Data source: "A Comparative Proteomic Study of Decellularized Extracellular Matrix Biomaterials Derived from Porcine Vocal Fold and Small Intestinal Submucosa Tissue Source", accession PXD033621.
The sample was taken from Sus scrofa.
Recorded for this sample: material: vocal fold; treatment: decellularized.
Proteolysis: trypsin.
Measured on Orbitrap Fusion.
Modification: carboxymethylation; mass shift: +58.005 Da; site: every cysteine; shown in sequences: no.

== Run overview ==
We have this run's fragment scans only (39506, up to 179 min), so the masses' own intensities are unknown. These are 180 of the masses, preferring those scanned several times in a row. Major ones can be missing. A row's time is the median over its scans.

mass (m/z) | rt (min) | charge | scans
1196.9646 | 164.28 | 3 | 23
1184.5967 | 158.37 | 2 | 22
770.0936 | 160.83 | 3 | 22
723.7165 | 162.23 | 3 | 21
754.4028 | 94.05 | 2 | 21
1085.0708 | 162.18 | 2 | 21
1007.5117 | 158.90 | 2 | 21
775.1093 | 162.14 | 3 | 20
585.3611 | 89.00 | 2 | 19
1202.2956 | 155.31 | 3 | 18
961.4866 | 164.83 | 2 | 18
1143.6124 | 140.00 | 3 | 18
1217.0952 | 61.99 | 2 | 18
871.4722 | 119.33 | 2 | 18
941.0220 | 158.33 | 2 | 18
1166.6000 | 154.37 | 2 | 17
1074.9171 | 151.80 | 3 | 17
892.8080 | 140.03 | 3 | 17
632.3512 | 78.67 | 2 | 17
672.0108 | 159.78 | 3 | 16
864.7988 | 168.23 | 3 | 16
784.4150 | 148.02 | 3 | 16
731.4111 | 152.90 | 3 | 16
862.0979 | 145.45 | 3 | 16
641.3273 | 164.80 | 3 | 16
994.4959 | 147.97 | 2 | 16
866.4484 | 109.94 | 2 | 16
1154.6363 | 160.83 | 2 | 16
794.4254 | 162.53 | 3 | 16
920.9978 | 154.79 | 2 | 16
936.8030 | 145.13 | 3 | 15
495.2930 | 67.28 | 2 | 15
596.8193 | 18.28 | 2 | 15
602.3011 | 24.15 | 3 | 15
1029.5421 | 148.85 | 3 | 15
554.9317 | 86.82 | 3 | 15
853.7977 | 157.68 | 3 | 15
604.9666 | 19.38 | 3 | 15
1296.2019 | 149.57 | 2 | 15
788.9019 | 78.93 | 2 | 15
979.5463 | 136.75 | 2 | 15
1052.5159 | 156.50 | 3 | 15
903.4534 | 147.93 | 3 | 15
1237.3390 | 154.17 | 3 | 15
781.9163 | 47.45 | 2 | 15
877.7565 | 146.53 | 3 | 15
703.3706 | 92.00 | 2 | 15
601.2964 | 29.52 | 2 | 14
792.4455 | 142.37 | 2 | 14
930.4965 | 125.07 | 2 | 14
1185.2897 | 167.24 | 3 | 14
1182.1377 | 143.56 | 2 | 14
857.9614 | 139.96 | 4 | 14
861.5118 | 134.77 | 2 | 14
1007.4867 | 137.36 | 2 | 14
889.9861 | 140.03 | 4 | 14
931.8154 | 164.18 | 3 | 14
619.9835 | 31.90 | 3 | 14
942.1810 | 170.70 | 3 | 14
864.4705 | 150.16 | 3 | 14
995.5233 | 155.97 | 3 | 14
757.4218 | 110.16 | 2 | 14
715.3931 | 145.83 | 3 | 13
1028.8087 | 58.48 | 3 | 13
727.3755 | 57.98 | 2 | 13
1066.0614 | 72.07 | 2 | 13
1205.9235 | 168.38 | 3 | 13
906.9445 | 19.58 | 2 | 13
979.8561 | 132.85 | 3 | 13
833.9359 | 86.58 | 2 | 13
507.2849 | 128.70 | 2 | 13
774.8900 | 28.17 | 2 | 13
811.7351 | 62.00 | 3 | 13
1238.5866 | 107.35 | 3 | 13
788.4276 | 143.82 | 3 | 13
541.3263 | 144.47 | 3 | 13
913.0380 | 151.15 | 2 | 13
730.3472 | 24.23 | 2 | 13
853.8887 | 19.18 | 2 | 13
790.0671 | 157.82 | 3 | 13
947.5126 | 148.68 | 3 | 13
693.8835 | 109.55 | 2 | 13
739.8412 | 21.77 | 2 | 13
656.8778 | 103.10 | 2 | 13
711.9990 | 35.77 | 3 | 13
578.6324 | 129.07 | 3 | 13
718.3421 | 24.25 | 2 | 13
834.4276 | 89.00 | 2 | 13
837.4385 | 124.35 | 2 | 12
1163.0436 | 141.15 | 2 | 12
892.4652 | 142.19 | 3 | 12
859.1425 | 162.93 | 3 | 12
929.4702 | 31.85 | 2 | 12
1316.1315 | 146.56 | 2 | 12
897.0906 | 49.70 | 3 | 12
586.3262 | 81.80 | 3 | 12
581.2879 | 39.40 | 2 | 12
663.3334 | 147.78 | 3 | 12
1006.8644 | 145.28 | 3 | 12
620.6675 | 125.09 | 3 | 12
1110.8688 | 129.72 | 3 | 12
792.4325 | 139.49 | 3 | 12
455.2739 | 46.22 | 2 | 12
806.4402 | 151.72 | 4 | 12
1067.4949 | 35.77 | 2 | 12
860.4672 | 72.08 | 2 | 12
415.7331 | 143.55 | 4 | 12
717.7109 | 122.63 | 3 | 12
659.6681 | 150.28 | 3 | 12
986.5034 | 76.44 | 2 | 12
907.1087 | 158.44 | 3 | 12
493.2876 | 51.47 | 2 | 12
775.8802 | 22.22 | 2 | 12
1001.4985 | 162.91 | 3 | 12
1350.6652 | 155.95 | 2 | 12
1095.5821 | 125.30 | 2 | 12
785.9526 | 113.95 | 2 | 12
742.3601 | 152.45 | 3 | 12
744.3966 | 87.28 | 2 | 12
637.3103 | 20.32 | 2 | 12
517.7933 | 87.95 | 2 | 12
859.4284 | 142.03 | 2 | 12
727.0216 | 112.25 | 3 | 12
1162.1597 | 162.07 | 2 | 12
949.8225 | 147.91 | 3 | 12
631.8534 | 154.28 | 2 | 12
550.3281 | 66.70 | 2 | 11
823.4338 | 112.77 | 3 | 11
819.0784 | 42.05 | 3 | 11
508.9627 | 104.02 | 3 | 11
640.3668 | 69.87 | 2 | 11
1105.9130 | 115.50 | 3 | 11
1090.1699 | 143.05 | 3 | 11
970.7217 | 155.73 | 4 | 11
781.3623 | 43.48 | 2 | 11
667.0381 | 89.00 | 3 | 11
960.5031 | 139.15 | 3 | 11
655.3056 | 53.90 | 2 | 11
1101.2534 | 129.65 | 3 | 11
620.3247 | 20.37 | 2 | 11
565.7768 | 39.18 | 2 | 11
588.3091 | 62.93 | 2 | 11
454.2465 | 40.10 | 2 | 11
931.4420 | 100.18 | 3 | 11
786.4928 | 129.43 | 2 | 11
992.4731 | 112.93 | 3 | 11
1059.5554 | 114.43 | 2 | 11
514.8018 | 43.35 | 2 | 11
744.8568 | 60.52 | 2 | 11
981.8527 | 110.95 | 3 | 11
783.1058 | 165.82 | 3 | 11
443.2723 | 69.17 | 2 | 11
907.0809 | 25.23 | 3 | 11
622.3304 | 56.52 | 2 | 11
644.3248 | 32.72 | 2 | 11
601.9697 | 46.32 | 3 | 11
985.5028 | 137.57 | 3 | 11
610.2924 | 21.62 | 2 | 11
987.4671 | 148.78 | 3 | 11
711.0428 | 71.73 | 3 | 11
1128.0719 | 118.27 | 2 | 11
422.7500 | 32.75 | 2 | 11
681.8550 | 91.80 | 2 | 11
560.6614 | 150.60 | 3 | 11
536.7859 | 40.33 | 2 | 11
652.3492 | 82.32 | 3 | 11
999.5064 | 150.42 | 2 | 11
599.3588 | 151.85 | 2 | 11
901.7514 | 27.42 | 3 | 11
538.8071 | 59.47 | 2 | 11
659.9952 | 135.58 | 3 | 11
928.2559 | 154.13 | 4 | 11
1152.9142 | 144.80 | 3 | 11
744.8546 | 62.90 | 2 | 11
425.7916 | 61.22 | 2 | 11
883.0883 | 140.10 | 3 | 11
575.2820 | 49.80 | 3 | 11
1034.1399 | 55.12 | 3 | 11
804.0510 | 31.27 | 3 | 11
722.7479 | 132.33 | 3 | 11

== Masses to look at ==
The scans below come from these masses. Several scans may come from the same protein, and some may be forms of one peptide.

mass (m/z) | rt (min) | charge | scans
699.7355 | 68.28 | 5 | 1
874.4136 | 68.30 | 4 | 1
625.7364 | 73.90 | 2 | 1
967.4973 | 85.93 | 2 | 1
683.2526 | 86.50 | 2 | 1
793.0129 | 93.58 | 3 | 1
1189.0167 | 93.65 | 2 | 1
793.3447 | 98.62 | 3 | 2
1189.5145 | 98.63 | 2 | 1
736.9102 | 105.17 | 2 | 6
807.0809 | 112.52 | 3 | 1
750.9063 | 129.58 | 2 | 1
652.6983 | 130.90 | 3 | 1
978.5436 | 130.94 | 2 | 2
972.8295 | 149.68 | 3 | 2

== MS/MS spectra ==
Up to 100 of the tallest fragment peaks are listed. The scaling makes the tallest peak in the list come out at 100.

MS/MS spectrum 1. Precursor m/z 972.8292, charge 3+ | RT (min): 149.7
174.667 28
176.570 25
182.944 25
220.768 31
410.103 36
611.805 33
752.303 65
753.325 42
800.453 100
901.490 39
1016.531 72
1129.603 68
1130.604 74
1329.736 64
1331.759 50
Matches:
1) FMCAQLPNPVLDSISIIDTPGILSGEK: 0.60
From: EH domain-containing protein 1 (EHD1, A0A4X1V6R3), if the peptide is right
Identified fragments:
| m/z | ion |
|---|---|
| 752.303 | b6 |
| 800.453 | y8 |
| 901.490 | y9 |
| 1016.531 | y10 |
| 1129.603 | y11 |
| 1130.604 | y22-H2O 2+ |
| 1329.736 | y13 |

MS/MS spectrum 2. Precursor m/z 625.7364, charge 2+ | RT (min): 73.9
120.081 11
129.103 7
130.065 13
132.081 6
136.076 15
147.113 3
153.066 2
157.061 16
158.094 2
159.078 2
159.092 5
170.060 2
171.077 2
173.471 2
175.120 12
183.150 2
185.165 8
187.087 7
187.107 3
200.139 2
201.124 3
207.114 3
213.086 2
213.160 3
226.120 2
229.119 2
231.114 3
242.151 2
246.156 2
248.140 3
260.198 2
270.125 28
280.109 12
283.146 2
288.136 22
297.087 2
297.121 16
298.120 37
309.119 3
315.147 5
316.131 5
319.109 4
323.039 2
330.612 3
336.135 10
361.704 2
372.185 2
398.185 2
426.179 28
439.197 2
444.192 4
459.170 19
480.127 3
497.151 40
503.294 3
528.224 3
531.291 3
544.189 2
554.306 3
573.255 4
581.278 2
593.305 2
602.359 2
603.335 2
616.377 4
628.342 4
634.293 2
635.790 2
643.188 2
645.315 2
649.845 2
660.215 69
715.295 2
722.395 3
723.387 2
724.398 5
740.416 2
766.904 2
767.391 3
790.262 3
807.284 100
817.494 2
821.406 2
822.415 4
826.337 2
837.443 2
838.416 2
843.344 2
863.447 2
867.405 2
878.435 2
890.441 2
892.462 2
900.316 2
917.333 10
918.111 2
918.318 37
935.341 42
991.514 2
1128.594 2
Matches:
1) EWQFYCCR: 0.99
From: Dermatopontin (DPT, P45846)
Identified fragments:
| m/z | ion |
|---|---|
| 120.081 | F immonium |
| 136.076 | Y immonium |
| 158.094 | y1-NH3 |
| 159.092 | W immonium |
| 175.120 | y1 |
| 288.136 | a2 |
| 298.120 | b2-H2O |
| 315.147 | WQ internal |
| 316.131 | b2 |
| 319.109 | y2-NH3 |
| 323.039 | CC internal |
| 330.612 | y4 2+ |
| 336.135 | y2 |
| 426.179 | b3-H2O |
| 439.197 | QFY internal |
| 444.192 | b3 |
| 480.127 | y3-NH3 |
| 497.151 | y3 |
| 643.188 | y4-NH3 |
| 660.215 | y4 |
| 790.262 | y5-NH3 |
| 807.284 | y5 |
| 918.318 | y6-NH3 |
| 935.341 | y6 |

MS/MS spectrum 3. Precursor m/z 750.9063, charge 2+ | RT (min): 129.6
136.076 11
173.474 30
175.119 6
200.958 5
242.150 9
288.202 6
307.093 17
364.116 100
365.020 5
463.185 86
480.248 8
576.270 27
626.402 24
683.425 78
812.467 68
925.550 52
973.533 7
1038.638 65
Matches:
1) [Formyl]-DYGVLLEGPGLALR: 0.85
From: Thioredoxin-dependent peroxide reductase, mitochondrial (PRDX3, A0A8D1EPU4)
Identified fragments:
| m/z | ion |
|---|---|
| 136.076 | Y immonium |
| 175.119 | y1 |
| 242.150 | GLA internal |
| 288.202 | y2 |
| 307.093 | b2 |
| 364.116 | b3 |
| 463.185 | b4 |
| 576.270 | b5 |
| 626.402 | y6 |
| 683.425 | y7 |
| 812.467 | y8 |
| 925.550 | y9 |
| 1038.638 | y10 |

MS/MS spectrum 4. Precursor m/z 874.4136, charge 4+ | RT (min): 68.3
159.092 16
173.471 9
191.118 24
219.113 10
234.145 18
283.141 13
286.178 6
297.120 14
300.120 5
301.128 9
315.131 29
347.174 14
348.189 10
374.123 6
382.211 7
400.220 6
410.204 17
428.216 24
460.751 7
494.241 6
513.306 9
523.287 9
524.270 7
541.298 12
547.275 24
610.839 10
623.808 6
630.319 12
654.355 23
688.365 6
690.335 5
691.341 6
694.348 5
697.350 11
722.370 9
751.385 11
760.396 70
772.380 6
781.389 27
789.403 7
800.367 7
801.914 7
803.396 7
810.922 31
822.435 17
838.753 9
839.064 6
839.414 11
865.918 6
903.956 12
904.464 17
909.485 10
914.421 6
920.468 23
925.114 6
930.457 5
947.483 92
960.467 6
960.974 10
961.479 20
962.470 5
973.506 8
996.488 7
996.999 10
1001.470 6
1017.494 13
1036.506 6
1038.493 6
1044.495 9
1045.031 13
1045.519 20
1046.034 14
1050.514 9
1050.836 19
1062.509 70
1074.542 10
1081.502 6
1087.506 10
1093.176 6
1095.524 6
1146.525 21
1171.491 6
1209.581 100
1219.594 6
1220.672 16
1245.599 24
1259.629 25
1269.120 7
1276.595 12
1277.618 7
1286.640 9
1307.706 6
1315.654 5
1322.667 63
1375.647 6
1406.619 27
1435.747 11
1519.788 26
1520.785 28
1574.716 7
Matches:
1) AFQFVETHGEVCPANWTPDSPTIKPHPTDSK: 0.99
From: Thioredoxin-dependent peroxide reductase, mitochondrial (PRDX3, A0A8D1EPU4)
Identified fragments:
| m/z | ion |
|---|---|
| 159.092 | W immonium |
| 191.118 | a2 |
| 219.113 | b2 |
| 234.145 | y2 |
| 283.141 | PAN internal |
| 300.120 | PDS internal |
| 347.174 | b3 |
| 494.241 | b4 |
| 547.275 | y5 |
| 610.839 | y11 2+ |
| 654.355 | y12 2+ |
| 751.385 | y14-H2O 2+ |
| 760.396 | y14 2+ |
| 781.389 | y7 |
| 801.914 | y15-H2O 2+ |
| 810.922 | y15 2+ |
| 903.956 | y16 2+ |
| 904.464 | y16 2+ isotope |
| 909.485 | y8 |
| 925.114 | y25 3+ |
| 960.467 | b8 |
| 960.974 | y17 2+ |
| 961.479 | y17 2+ isotope |
| 996.488 | y18 2+ |
| 996.999 | y18 2+ isotope |
| 1017.494 | b9 |
| 1036.506 | y19-NH3 2+ |
| 1045.031 | y19 2+ |
| 1146.525 | b10 |
| 1220.672 | y11 |
| 1245.599 | b11 |
| 1307.706 | y12 |
| 1406.619 | b12 |
| 1519.788 | y14 |
| 1520.785 | y14 isotope |
| 1574.716 | b14 |

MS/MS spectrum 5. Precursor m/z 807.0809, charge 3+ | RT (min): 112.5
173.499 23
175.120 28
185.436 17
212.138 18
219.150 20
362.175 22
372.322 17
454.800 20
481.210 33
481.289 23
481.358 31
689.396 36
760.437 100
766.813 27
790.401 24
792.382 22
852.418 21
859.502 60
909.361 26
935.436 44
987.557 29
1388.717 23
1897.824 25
Matches:
1) VFDWIEANLSEQQVASNTLVR: 0.90
From: Eukaryotic translation initiation factor 4 gamma 1 isoform 6 (A0A480Z822)
Identified fragments:
| m/z | ion |
|---|---|
| 175.120 | y1 |
| 219.150 | a2 |
| 362.175 | b3 |
| 689.396 | y6 |
| 760.437 | y7 |
| 859.502 | y8 |
| 987.557 | y9 |

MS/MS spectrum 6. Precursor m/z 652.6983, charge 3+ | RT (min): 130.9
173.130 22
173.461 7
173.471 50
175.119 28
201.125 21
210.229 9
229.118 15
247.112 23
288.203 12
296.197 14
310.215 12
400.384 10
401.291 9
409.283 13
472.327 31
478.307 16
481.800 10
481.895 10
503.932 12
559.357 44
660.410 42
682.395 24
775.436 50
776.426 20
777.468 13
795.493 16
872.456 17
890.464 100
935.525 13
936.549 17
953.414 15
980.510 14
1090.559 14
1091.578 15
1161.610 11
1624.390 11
Matches:
1) LPVVWSIASLDDTSALLR: 0.99
From: Desmoglein 3 (DSG3, A0A8D1Z3H4)
Identified fragments:
| m/z | ion |
|---|---|
| 173.130 | SI-CO internal |
| 175.119 | y1 |
| 201.125 | SI internal |
| 229.118 | LD internal |
| 288.203 | y2 |
| 296.197 | PVV internal |
| 310.215 | b3 |
| 401.291 | y3 |
| 409.283 | b4 |
| 472.327 | y4 |
| 559.357 | y5 |
| 660.410 | y6 |
| 682.395 | b6 |
| 775.436 | y7 |
| 777.468 | b7-H2O |
| 872.456 | y8-H2O |
| 890.464 | y8 |
| 935.525 | b9-H2O |
| 1161.610 | y11 |

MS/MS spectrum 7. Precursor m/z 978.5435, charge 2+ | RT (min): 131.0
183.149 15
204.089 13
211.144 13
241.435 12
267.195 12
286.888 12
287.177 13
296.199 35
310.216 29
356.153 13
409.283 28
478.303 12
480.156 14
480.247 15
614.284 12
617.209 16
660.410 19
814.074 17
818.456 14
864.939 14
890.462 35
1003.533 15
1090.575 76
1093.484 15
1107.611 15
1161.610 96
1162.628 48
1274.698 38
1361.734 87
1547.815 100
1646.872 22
The same neutral mass as scan 6, at another charge and at about the same time. The peaks in common include scan 6's b3, b4, y6, y8 and y11.
Matches:
1) LPVVWSIASLDDTSALLR: 0.99
From: Desmoglein 3 (DSG3, A0A8D1Z3H4)
Identified fragments:
| m/z | ion |
|---|---|
| 183.149 | a2 |
| 211.144 | b2 |
| 296.199 | PVV internal |
| 310.216 | b3 |
| 409.283 | b4 |
| 660.410 | y6 |
| 890.462 | y8 |
| 1003.533 | y9 |
| 1090.575 | y10 |
| 1161.610 | y11 |
| 1274.698 | y12 |
| 1361.734 | y13 |
| 1547.815 | y14 |
| 1646.872 | y15 |

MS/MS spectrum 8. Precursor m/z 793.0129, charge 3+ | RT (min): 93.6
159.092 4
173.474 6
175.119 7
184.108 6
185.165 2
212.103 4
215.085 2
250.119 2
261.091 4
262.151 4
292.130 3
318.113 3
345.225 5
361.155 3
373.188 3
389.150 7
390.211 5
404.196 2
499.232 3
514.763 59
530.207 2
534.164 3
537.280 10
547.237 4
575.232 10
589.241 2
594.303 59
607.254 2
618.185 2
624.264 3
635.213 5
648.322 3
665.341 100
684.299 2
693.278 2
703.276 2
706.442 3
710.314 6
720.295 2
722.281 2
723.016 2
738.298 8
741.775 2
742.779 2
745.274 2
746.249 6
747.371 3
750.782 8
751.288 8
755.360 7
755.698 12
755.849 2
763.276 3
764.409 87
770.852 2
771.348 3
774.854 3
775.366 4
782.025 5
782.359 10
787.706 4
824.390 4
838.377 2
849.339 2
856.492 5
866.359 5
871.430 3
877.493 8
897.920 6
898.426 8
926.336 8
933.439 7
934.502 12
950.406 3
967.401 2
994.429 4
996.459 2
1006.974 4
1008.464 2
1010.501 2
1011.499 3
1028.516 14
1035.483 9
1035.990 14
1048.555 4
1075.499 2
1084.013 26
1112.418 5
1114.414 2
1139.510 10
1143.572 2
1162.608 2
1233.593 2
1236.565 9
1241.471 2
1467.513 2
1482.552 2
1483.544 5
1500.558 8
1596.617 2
Matches:
1) AGMEWYQTCSNNGLVAGFQSR: 0.99
From: Dermatopontin (DPT, P45846)
Identified fragments:
| m/z | ion |
|---|---|
| 159.092 | W immonium |
| 175.119 | y1 |
| 261.091 | ME internal |
| 262.151 | y2 |
| 292.130 | YQ internal |
| 318.113 | GME internal |
| 361.155 | a4 |
| 373.188 | y3-NH3 |
| 389.150 | b4 |
| 390.211 | y3 |
| 404.196 | AGFQ internal |
| 537.280 | y4 |
| 547.237 | a5 |
| 575.232 | b5 |
| 594.303 | y5 |
| 607.254 | EWYQ internal |
| 648.322 | y6-NH3 |
| 665.341 | y6 |
| 720.295 | b6-H2O |
| 738.298 | b6 |
| 747.371 | y7-NH3 |
| 764.409 | y7 |
| 849.339 | b7-NH3 |
| 866.359 | b7 |
| 877.493 | y8 |
| 934.502 | y9 |
| 967.401 | b8 |
| 1048.555 | y10 |
| 1162.608 | y11 |
| 1482.552 | b13-H2O |
| 1483.544 | b13-NH3 |
| 1500.558 | b13 |
| 1596.617 | b14-NH3 |

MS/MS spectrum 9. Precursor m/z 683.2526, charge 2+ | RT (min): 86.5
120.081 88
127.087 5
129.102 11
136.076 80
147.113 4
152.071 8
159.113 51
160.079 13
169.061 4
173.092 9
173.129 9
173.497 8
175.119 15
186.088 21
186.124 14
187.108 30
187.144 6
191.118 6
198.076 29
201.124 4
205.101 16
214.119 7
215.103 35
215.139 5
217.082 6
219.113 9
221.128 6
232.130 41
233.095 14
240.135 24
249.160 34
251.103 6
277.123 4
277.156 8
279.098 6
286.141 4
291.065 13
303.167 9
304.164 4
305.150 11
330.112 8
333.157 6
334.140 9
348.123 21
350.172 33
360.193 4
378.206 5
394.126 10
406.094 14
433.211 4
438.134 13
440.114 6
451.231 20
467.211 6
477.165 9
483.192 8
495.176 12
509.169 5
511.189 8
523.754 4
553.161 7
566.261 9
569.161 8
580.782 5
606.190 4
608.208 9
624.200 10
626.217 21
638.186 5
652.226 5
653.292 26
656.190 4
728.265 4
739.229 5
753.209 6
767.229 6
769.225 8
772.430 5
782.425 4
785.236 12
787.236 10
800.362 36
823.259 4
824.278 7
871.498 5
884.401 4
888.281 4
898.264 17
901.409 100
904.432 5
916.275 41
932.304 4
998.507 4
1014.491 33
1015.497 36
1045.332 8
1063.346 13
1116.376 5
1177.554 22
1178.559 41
Matches:
1) MTDYDCEFANV: 0.99
From: Dermatopontin (DPT, P45846)
Identified fragments:
| m/z | ion |
|---|---|
| 120.081 | F immonium |
| 136.076 | Y immonium |
| 205.101 | a2 |
| 214.119 | y2-H2O |
| 215.103 | y2-NH3 |
| 232.130 | y2 |
| 233.095 | b2 |
| 286.141 | y3-NH3 |
| 303.167 | y3 |
| 330.112 | b3-H2O |
| 333.157 | FAN internal |
| 348.123 | b3 |
| 394.126 | DYD internal |
| 406.094 | DCE internal |
| 433.211 | y4-NH3 |
| 438.134 | CEF internal |
| 440.114 | YDC internal |
| 483.192 | a4 |
| 495.176 | TDYD internal |
| 509.169 | CEFA internal |
| 511.189 | b4 |
| 553.161 | DCEF internal |
| 569.161 | YDCE internal |
| 608.208 | b5-H2O |
| 626.217 | b5 |
| 769.225 | b6-H2O |
| 787.236 | b6 |
| 888.281 | a7 |
| 898.264 | b7-H2O |
| 916.275 | b7 |
| 1045.332 | b8-H2O |
| 1063.346 | b8 |
| 1116.376 | b9-H2O |

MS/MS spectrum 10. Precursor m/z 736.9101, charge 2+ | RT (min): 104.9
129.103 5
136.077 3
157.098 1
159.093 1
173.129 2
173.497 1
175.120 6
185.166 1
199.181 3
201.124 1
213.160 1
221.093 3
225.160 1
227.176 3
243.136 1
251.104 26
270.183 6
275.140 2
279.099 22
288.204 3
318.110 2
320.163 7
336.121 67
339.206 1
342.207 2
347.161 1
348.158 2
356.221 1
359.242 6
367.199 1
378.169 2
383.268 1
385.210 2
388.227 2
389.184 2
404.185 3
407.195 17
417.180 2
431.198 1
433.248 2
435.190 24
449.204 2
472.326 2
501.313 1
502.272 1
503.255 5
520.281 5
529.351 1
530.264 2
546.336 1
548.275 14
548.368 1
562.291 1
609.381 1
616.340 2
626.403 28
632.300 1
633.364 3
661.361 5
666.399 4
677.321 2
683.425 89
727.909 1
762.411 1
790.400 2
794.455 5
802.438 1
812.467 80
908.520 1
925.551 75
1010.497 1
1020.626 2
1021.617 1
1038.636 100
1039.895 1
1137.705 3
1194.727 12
Relative to scan 3, this peptide measures about 27.99 Da lighter. Recurring here: that scan's y1, y2, y6, y7, y8, y9 and y10. Moved by the same mass: that scan's b2 to 279.099, b3 to 336.121, b4 to 435.190, b5 to 548.275.
Matches:
1) DYGVLLEGPGLALR: 0.99
From: Thioredoxin-dependent peroxide reductase, mitochondrial (PRDX3, A0A8D1EPU4)
Identified fragments:
| m/z | ion |
|---|---|
| 129.103 | GV-CO internal |
| 136.077 | Y immonium |
| 157.098 | GV internal |
| 175.120 | y1 |
| 185.166 | VL-CO internal |
| 199.181 | LL-CO internal |
| 213.160 | VL internal |
| 221.093 | YG internal |
| 227.176 | LL internal |
| 243.136 | LE internal |
| 251.104 | a2 |
| 270.183 | GVL internal |
| 279.099 | b2 |
| 288.204 | y2 |
| 318.110 | b3-H2O |
| 320.163 | YGV internal |
| 336.121 | b3 |
| 339.206 | PGLA internal |
| 356.221 | LLE internal |
| 359.242 | y3 |
| 383.268 | GVLL internal |
| 407.195 | a4 |
| 417.180 | b4-H2O |
| 433.248 | YGVL internal |
| 435.190 | b4 |
| 472.326 | y4 |
| 520.281 | a5 |
| 529.351 | y5 |
| 530.264 | b5-H2O |
| 548.275 | b5 |
| 609.381 | y6-NH3 |
| 626.403 | y6 |
| 633.364 | a6 |
| 661.361 | b6 |
| 666.399 | y7-NH3 |
| 683.425 | y7 |
| 727.909 | precursor-H2O 2+ |
| 762.411 | a7 |
| 790.400 | b7 |
| 794.455 | y8-H2O |
| 812.467 | y8 |
| 908.520 | y9-NH3 |
| 925.551 | y9 |
| 1020.626 | y10-H2O |
| 1021.617 | y10-NH3 |
| 1038.636 | y10 |
| 1137.705 | y11 |
| 1194.727 | y12 |

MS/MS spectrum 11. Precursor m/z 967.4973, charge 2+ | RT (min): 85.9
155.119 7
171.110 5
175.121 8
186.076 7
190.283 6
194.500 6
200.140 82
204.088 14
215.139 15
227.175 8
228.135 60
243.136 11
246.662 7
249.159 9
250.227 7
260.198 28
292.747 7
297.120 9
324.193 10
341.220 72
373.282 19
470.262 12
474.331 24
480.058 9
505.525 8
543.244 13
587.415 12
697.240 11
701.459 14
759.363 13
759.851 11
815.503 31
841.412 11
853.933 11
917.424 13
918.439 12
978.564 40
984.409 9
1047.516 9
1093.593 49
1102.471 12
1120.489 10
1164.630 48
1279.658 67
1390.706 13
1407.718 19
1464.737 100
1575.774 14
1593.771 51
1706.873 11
Matches:
1) NLLEGQDAN[Deamidated]YNNLTIIK: 0.99
From: Keratin, type I cytoskeletal 19 (A0A480NN13) (or a close relative)
Identified fragments:
| m/z | ion |
|---|---|
| 200.140 | a2 |
| 215.139 | LT internal |
| 227.175 | LL internal |
| 228.135 | b2 |
| 243.136 | LE internal |
| 260.198 | y2 |
| 324.193 | b3-NH3 |
| 341.220 | b3 |
| 373.282 | y3 |
| 470.262 | b4 |
| 474.331 | y4 |
| 587.415 | y5 |
| 701.459 | y6 |
| 815.503 | y7 |
| 841.412 | b8 |
| 853.933 | y15 2+ |
| 978.564 | y8 |
| 1093.593 | y9 |
| 1102.471 | b10-NH3 |
| 1164.630 | y10 |
| 1279.658 | y11 |
| 1407.718 | y12 |
| 1464.737 | y13 |
| 1575.774 | y14-H2O |
| 1593.771 | y14 |
| 1706.873 | y15 |

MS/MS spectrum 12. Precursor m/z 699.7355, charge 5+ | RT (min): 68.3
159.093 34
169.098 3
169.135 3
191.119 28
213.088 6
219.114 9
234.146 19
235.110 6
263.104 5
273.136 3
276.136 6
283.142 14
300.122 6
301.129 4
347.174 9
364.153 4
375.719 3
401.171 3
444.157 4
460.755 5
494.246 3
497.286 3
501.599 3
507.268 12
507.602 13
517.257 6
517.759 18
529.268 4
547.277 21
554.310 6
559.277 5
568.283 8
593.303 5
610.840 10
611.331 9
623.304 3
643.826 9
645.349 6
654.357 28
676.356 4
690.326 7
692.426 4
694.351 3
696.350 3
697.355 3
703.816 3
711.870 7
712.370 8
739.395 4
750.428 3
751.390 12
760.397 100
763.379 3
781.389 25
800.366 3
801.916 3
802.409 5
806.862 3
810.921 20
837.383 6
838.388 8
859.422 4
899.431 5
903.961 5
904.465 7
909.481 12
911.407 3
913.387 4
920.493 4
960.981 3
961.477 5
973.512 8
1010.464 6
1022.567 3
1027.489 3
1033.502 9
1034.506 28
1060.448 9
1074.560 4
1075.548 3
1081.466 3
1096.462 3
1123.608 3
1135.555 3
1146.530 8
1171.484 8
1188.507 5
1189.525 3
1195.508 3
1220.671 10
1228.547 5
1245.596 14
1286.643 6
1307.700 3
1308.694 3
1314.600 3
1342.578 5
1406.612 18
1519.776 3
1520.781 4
The same neutral mass as scan 4, at another charge and at about the same time. Recurring here: scan 4's y11 2+, y12, y12 2+, y14, y14 2+, y15 2+, y16 2+ and y17 2+.
Matches:
1) AFQFVETHGEVCPANWTPDSPTIKPHPTDSK: 0.99
From: Thioredoxin-dependent peroxide reductase, mitochondrial (PRDX3, A0A8D1EPU4)
Identified fragments:
| m/z | ion |
|---|---|
| 159.093 | W immonium |
| 169.098 | PA internal |
| 191.119 | a2 |
| 213.088 | PD internal |
| 219.114 | b2 |
| 234.146 | y2 |
| 273.136 | NW-CO internal |
| 276.136 | FQ internal |
| 283.142 | PAN internal |
| 300.122 | PDS internal |
| 301.129 | NW internal |
| 347.174 | b3 |
| 401.171 | TPDS internal |
| 444.157 | CPAN internal |
| 494.246 | b4 |
| 507.268 | y14 3+ |
| 507.602 | y14 3+ isotope |
| 529.268 | y5-H2O |
| 547.277 | y5 |
| 610.840 | y11 2+ |
| 623.304 | b11 2+ |
| 645.349 | y12-H2O 2+ |
| 654.357 | y12 2+ |
| 703.816 | b12 2+ |
| 711.870 | y13 2+ |
| 712.370 | y13 2+ isotope |
| 751.390 | y14-H2O 2+ |
| 760.397 | y14 2+ |
| 763.379 | y7-H2O |
| 781.389 | y7 |
| 801.916 | y15-H2O 2+ |
| 802.409 | y15-NH3 2+ |
| 810.921 | y15 2+ |
| 903.961 | y16 2+ |
| 904.465 | y16 2+ isotope |
| 909.481 | y8 |
| 960.981 | y17 2+ |
| 961.477 | y17 2+ isotope |
| 1022.567 | y9 |
| 1123.608 | y10 |
| 1146.530 | b10 |
| 1220.671 | y11 |
| 1245.596 | b11 |
| 1307.700 | y12 |
| 1308.694 | y12 isotope |
| 1406.612 | b12 |
| 1519.776 | y14 |
| 1520.781 | y14 isotope |

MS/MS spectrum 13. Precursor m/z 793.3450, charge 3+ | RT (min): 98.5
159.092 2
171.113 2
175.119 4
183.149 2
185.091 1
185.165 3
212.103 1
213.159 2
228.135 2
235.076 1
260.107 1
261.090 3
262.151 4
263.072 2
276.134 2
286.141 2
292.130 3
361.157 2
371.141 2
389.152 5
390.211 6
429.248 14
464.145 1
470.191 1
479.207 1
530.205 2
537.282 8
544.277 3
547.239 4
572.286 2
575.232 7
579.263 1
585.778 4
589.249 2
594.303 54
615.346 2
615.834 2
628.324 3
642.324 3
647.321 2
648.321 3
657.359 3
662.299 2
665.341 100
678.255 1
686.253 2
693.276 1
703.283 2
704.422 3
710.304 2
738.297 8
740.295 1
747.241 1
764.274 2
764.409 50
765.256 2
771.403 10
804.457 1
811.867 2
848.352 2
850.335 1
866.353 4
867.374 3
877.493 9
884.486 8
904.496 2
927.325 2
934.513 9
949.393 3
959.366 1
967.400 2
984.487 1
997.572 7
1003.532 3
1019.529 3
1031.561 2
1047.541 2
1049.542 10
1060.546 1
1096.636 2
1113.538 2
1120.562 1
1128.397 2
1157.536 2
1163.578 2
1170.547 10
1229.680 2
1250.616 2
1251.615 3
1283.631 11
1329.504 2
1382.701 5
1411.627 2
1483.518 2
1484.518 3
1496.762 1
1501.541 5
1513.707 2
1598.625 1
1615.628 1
Compared with scan 8, this peptide measures about 1.00 Da heavier. The peaks in common include that scan's y2, y3, y4, y5, y6, y7, y8 and y9. Shifted by that mass: that scan's b13 to 1501.541, y10 to 1049.542.
Matches:
1) AGMEWYQTCSNN[Deamidated]GLVAGFQSR: 0.98
From: Dermatopontin (DPT, P45846)
Identified fragments:
| m/z | ion |
|---|---|
| 159.092 | W immonium |
| 171.113 | GL internal |
| 175.119 | y1 |
| 185.165 | LV-CO internal |
| 213.159 | LV internal |
| 228.135 | VAG internal |
| 235.076 | TC-CO internal |
| 260.107 | b3 |
| 261.090 | ME internal |
| 262.151 | y2 |
| 263.072 | TC internal |
| 276.134 | FQ internal |
| 286.141 | N[Deamidated]GL internal |
| 292.130 | YQ internal |
| 361.157 | a4 |
| 371.141 | b4-H2O |
| 389.152 | b4 |
| 390.211 | y3 |
| 464.145 | TCSN internal |
| 537.282 | y4 |
| 547.239 | a5 |
| 575.232 | b5 |
| 579.263 | WYQT internal |
| 594.303 | y5 |
| 647.321 | y6-H2O |
| 648.321 | y6-NH3 |
| 665.341 | y6 |
| 710.304 | a6 |
| 738.297 | b6 |
| 764.409 | y7 |
| 811.867 | y15-H2O 2+ |
| 848.352 | b7-H2O |
| 866.353 | b7 |
| 877.493 | y8 |
| 934.513 | y9 |
| 949.393 | b8-H2O |
| 967.400 | b8 |
| 1049.542 | y10 |
| 1163.578 | y11 |
| 1250.616 | y12 |
| 1251.615 | y12 isotope |
| 1329.504 | b11 |
| 1411.627 | y13 |
| 1483.518 | b13-H2O |
| 1484.518 | b13-NH3 |
| 1501.541 | b13 |

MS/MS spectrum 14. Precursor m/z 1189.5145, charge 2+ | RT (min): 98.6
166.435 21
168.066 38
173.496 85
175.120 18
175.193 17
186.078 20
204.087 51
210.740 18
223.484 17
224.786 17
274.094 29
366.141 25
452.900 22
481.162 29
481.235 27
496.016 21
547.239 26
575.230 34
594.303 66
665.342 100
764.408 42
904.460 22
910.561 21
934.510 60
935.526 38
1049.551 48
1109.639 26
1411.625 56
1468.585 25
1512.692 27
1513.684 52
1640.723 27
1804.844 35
The same neutral mass as scan 13, at another charge and at about the same time. Recurring here: that scan's b5, y1, y5, y6, y7, y9, y10 and y13.
Matches:
1) AGMEWYQTCSNN[Deamidated]GLVAGFQSR: 0.98
From: Dermatopontin (DPT, P45846)
Identified fragments:
| m/z | ion |
|---|---|
| 175.120 | y1 |
| 547.239 | a5 |
| 575.230 | b5 |
| 594.303 | y5 |
| 665.342 | y6 |
| 764.408 | y7 |
| 934.510 | y9 |
| 1049.551 | y10 |
| 1411.625 | y13 |
| 1512.692 | y14 |
| 1640.723 | y15 |

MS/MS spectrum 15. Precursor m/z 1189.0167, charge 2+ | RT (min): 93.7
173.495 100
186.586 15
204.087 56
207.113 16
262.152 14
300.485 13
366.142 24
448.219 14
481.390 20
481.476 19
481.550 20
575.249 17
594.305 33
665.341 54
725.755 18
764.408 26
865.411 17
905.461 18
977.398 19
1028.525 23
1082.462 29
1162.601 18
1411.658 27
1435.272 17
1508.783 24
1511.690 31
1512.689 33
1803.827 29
The same neutral mass as scan 8, at another charge and at about the same time. The peaks in common include scan 8's y2, y5, y6, y7 and y11.
Matches:
1) AGMEWYQTCSNNGLVAGFQSR: 0.90
From: Dermatopontin (DPT, P45846)
Identified fragments:
| m/z | ion |
|---|---|
| 262.152 | y2 |
| 594.305 | y5 |
| 665.341 | y6 |
| 764.408 | y7 |
| 1162.601 | y11 |
| 1511.690 | y14 |
| 1512.689 | y14 isotope |

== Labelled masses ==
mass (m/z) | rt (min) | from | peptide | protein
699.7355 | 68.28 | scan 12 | AFQFVETHGEVCPANWTPDSPTIKPHPTDSK | PRDX3
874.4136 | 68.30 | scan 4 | AFQFVETHGEVCPANWTPDSPTIKPHPTDSK | PRDX3
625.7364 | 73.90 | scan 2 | EWQFYCCR | DPT
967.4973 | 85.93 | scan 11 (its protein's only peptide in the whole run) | NLLEGQDAN[Deamidated]YNNLTIIK | Keratin, type I cytoskeletal 19 (A0A480NN13) (or a close relative) (rests on one peptide)
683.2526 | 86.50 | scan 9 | MTDYDCEFANV | DPT
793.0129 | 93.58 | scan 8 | AGMEWYQTCSNNGLVAGFQSR | DPT
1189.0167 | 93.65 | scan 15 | AGMEWYQTCSNNGLVAGFQSR | DPT
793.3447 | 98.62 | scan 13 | AGMEWYQTCSNN[Deamidated]GLVAGFQSR | DPT
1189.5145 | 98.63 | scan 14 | AGMEWYQTCSNN[Deamidated]GLVAGFQSR | DPT
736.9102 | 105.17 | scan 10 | DYGVLLEGPGLALR | PRDX3
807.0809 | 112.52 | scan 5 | VFDWIEANLSEQQVASNTLVR | Eukaryotic translation initiation factor 4 gamma 1 isoform 6 (A0A480Z822)
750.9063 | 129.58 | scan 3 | [Formyl]-DYGVLLEGPGLALR | PRDX3
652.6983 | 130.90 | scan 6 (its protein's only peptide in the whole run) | LPVVWSIASLDDTSALLR | DSG3 (rests on one peptide)
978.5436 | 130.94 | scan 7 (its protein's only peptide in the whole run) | LPVVWSIASLDDTSALLR | DSG3 (rests on one peptide)
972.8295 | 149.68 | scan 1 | FMCAQLPNPVLDSISIIDTPGILSGEK (uncertain) | EHD1, if the peptide is right

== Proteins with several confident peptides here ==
- Scans 2, 8, 9, 13, 14 and 15: 3 peptides of Dermatopontin (DPT, P45846). These scans cover residues 80-100, 109-116 and 173-183 of its 183 residues.
- Scans 3, 4, 10 and 12: 2 peptides of Thioredoxin-dependent peroxide reductase, mitochondrial (PRDX3, A0A8D1EPU4). These scans cover residues 177-190 and 224-254 of its 262 residues.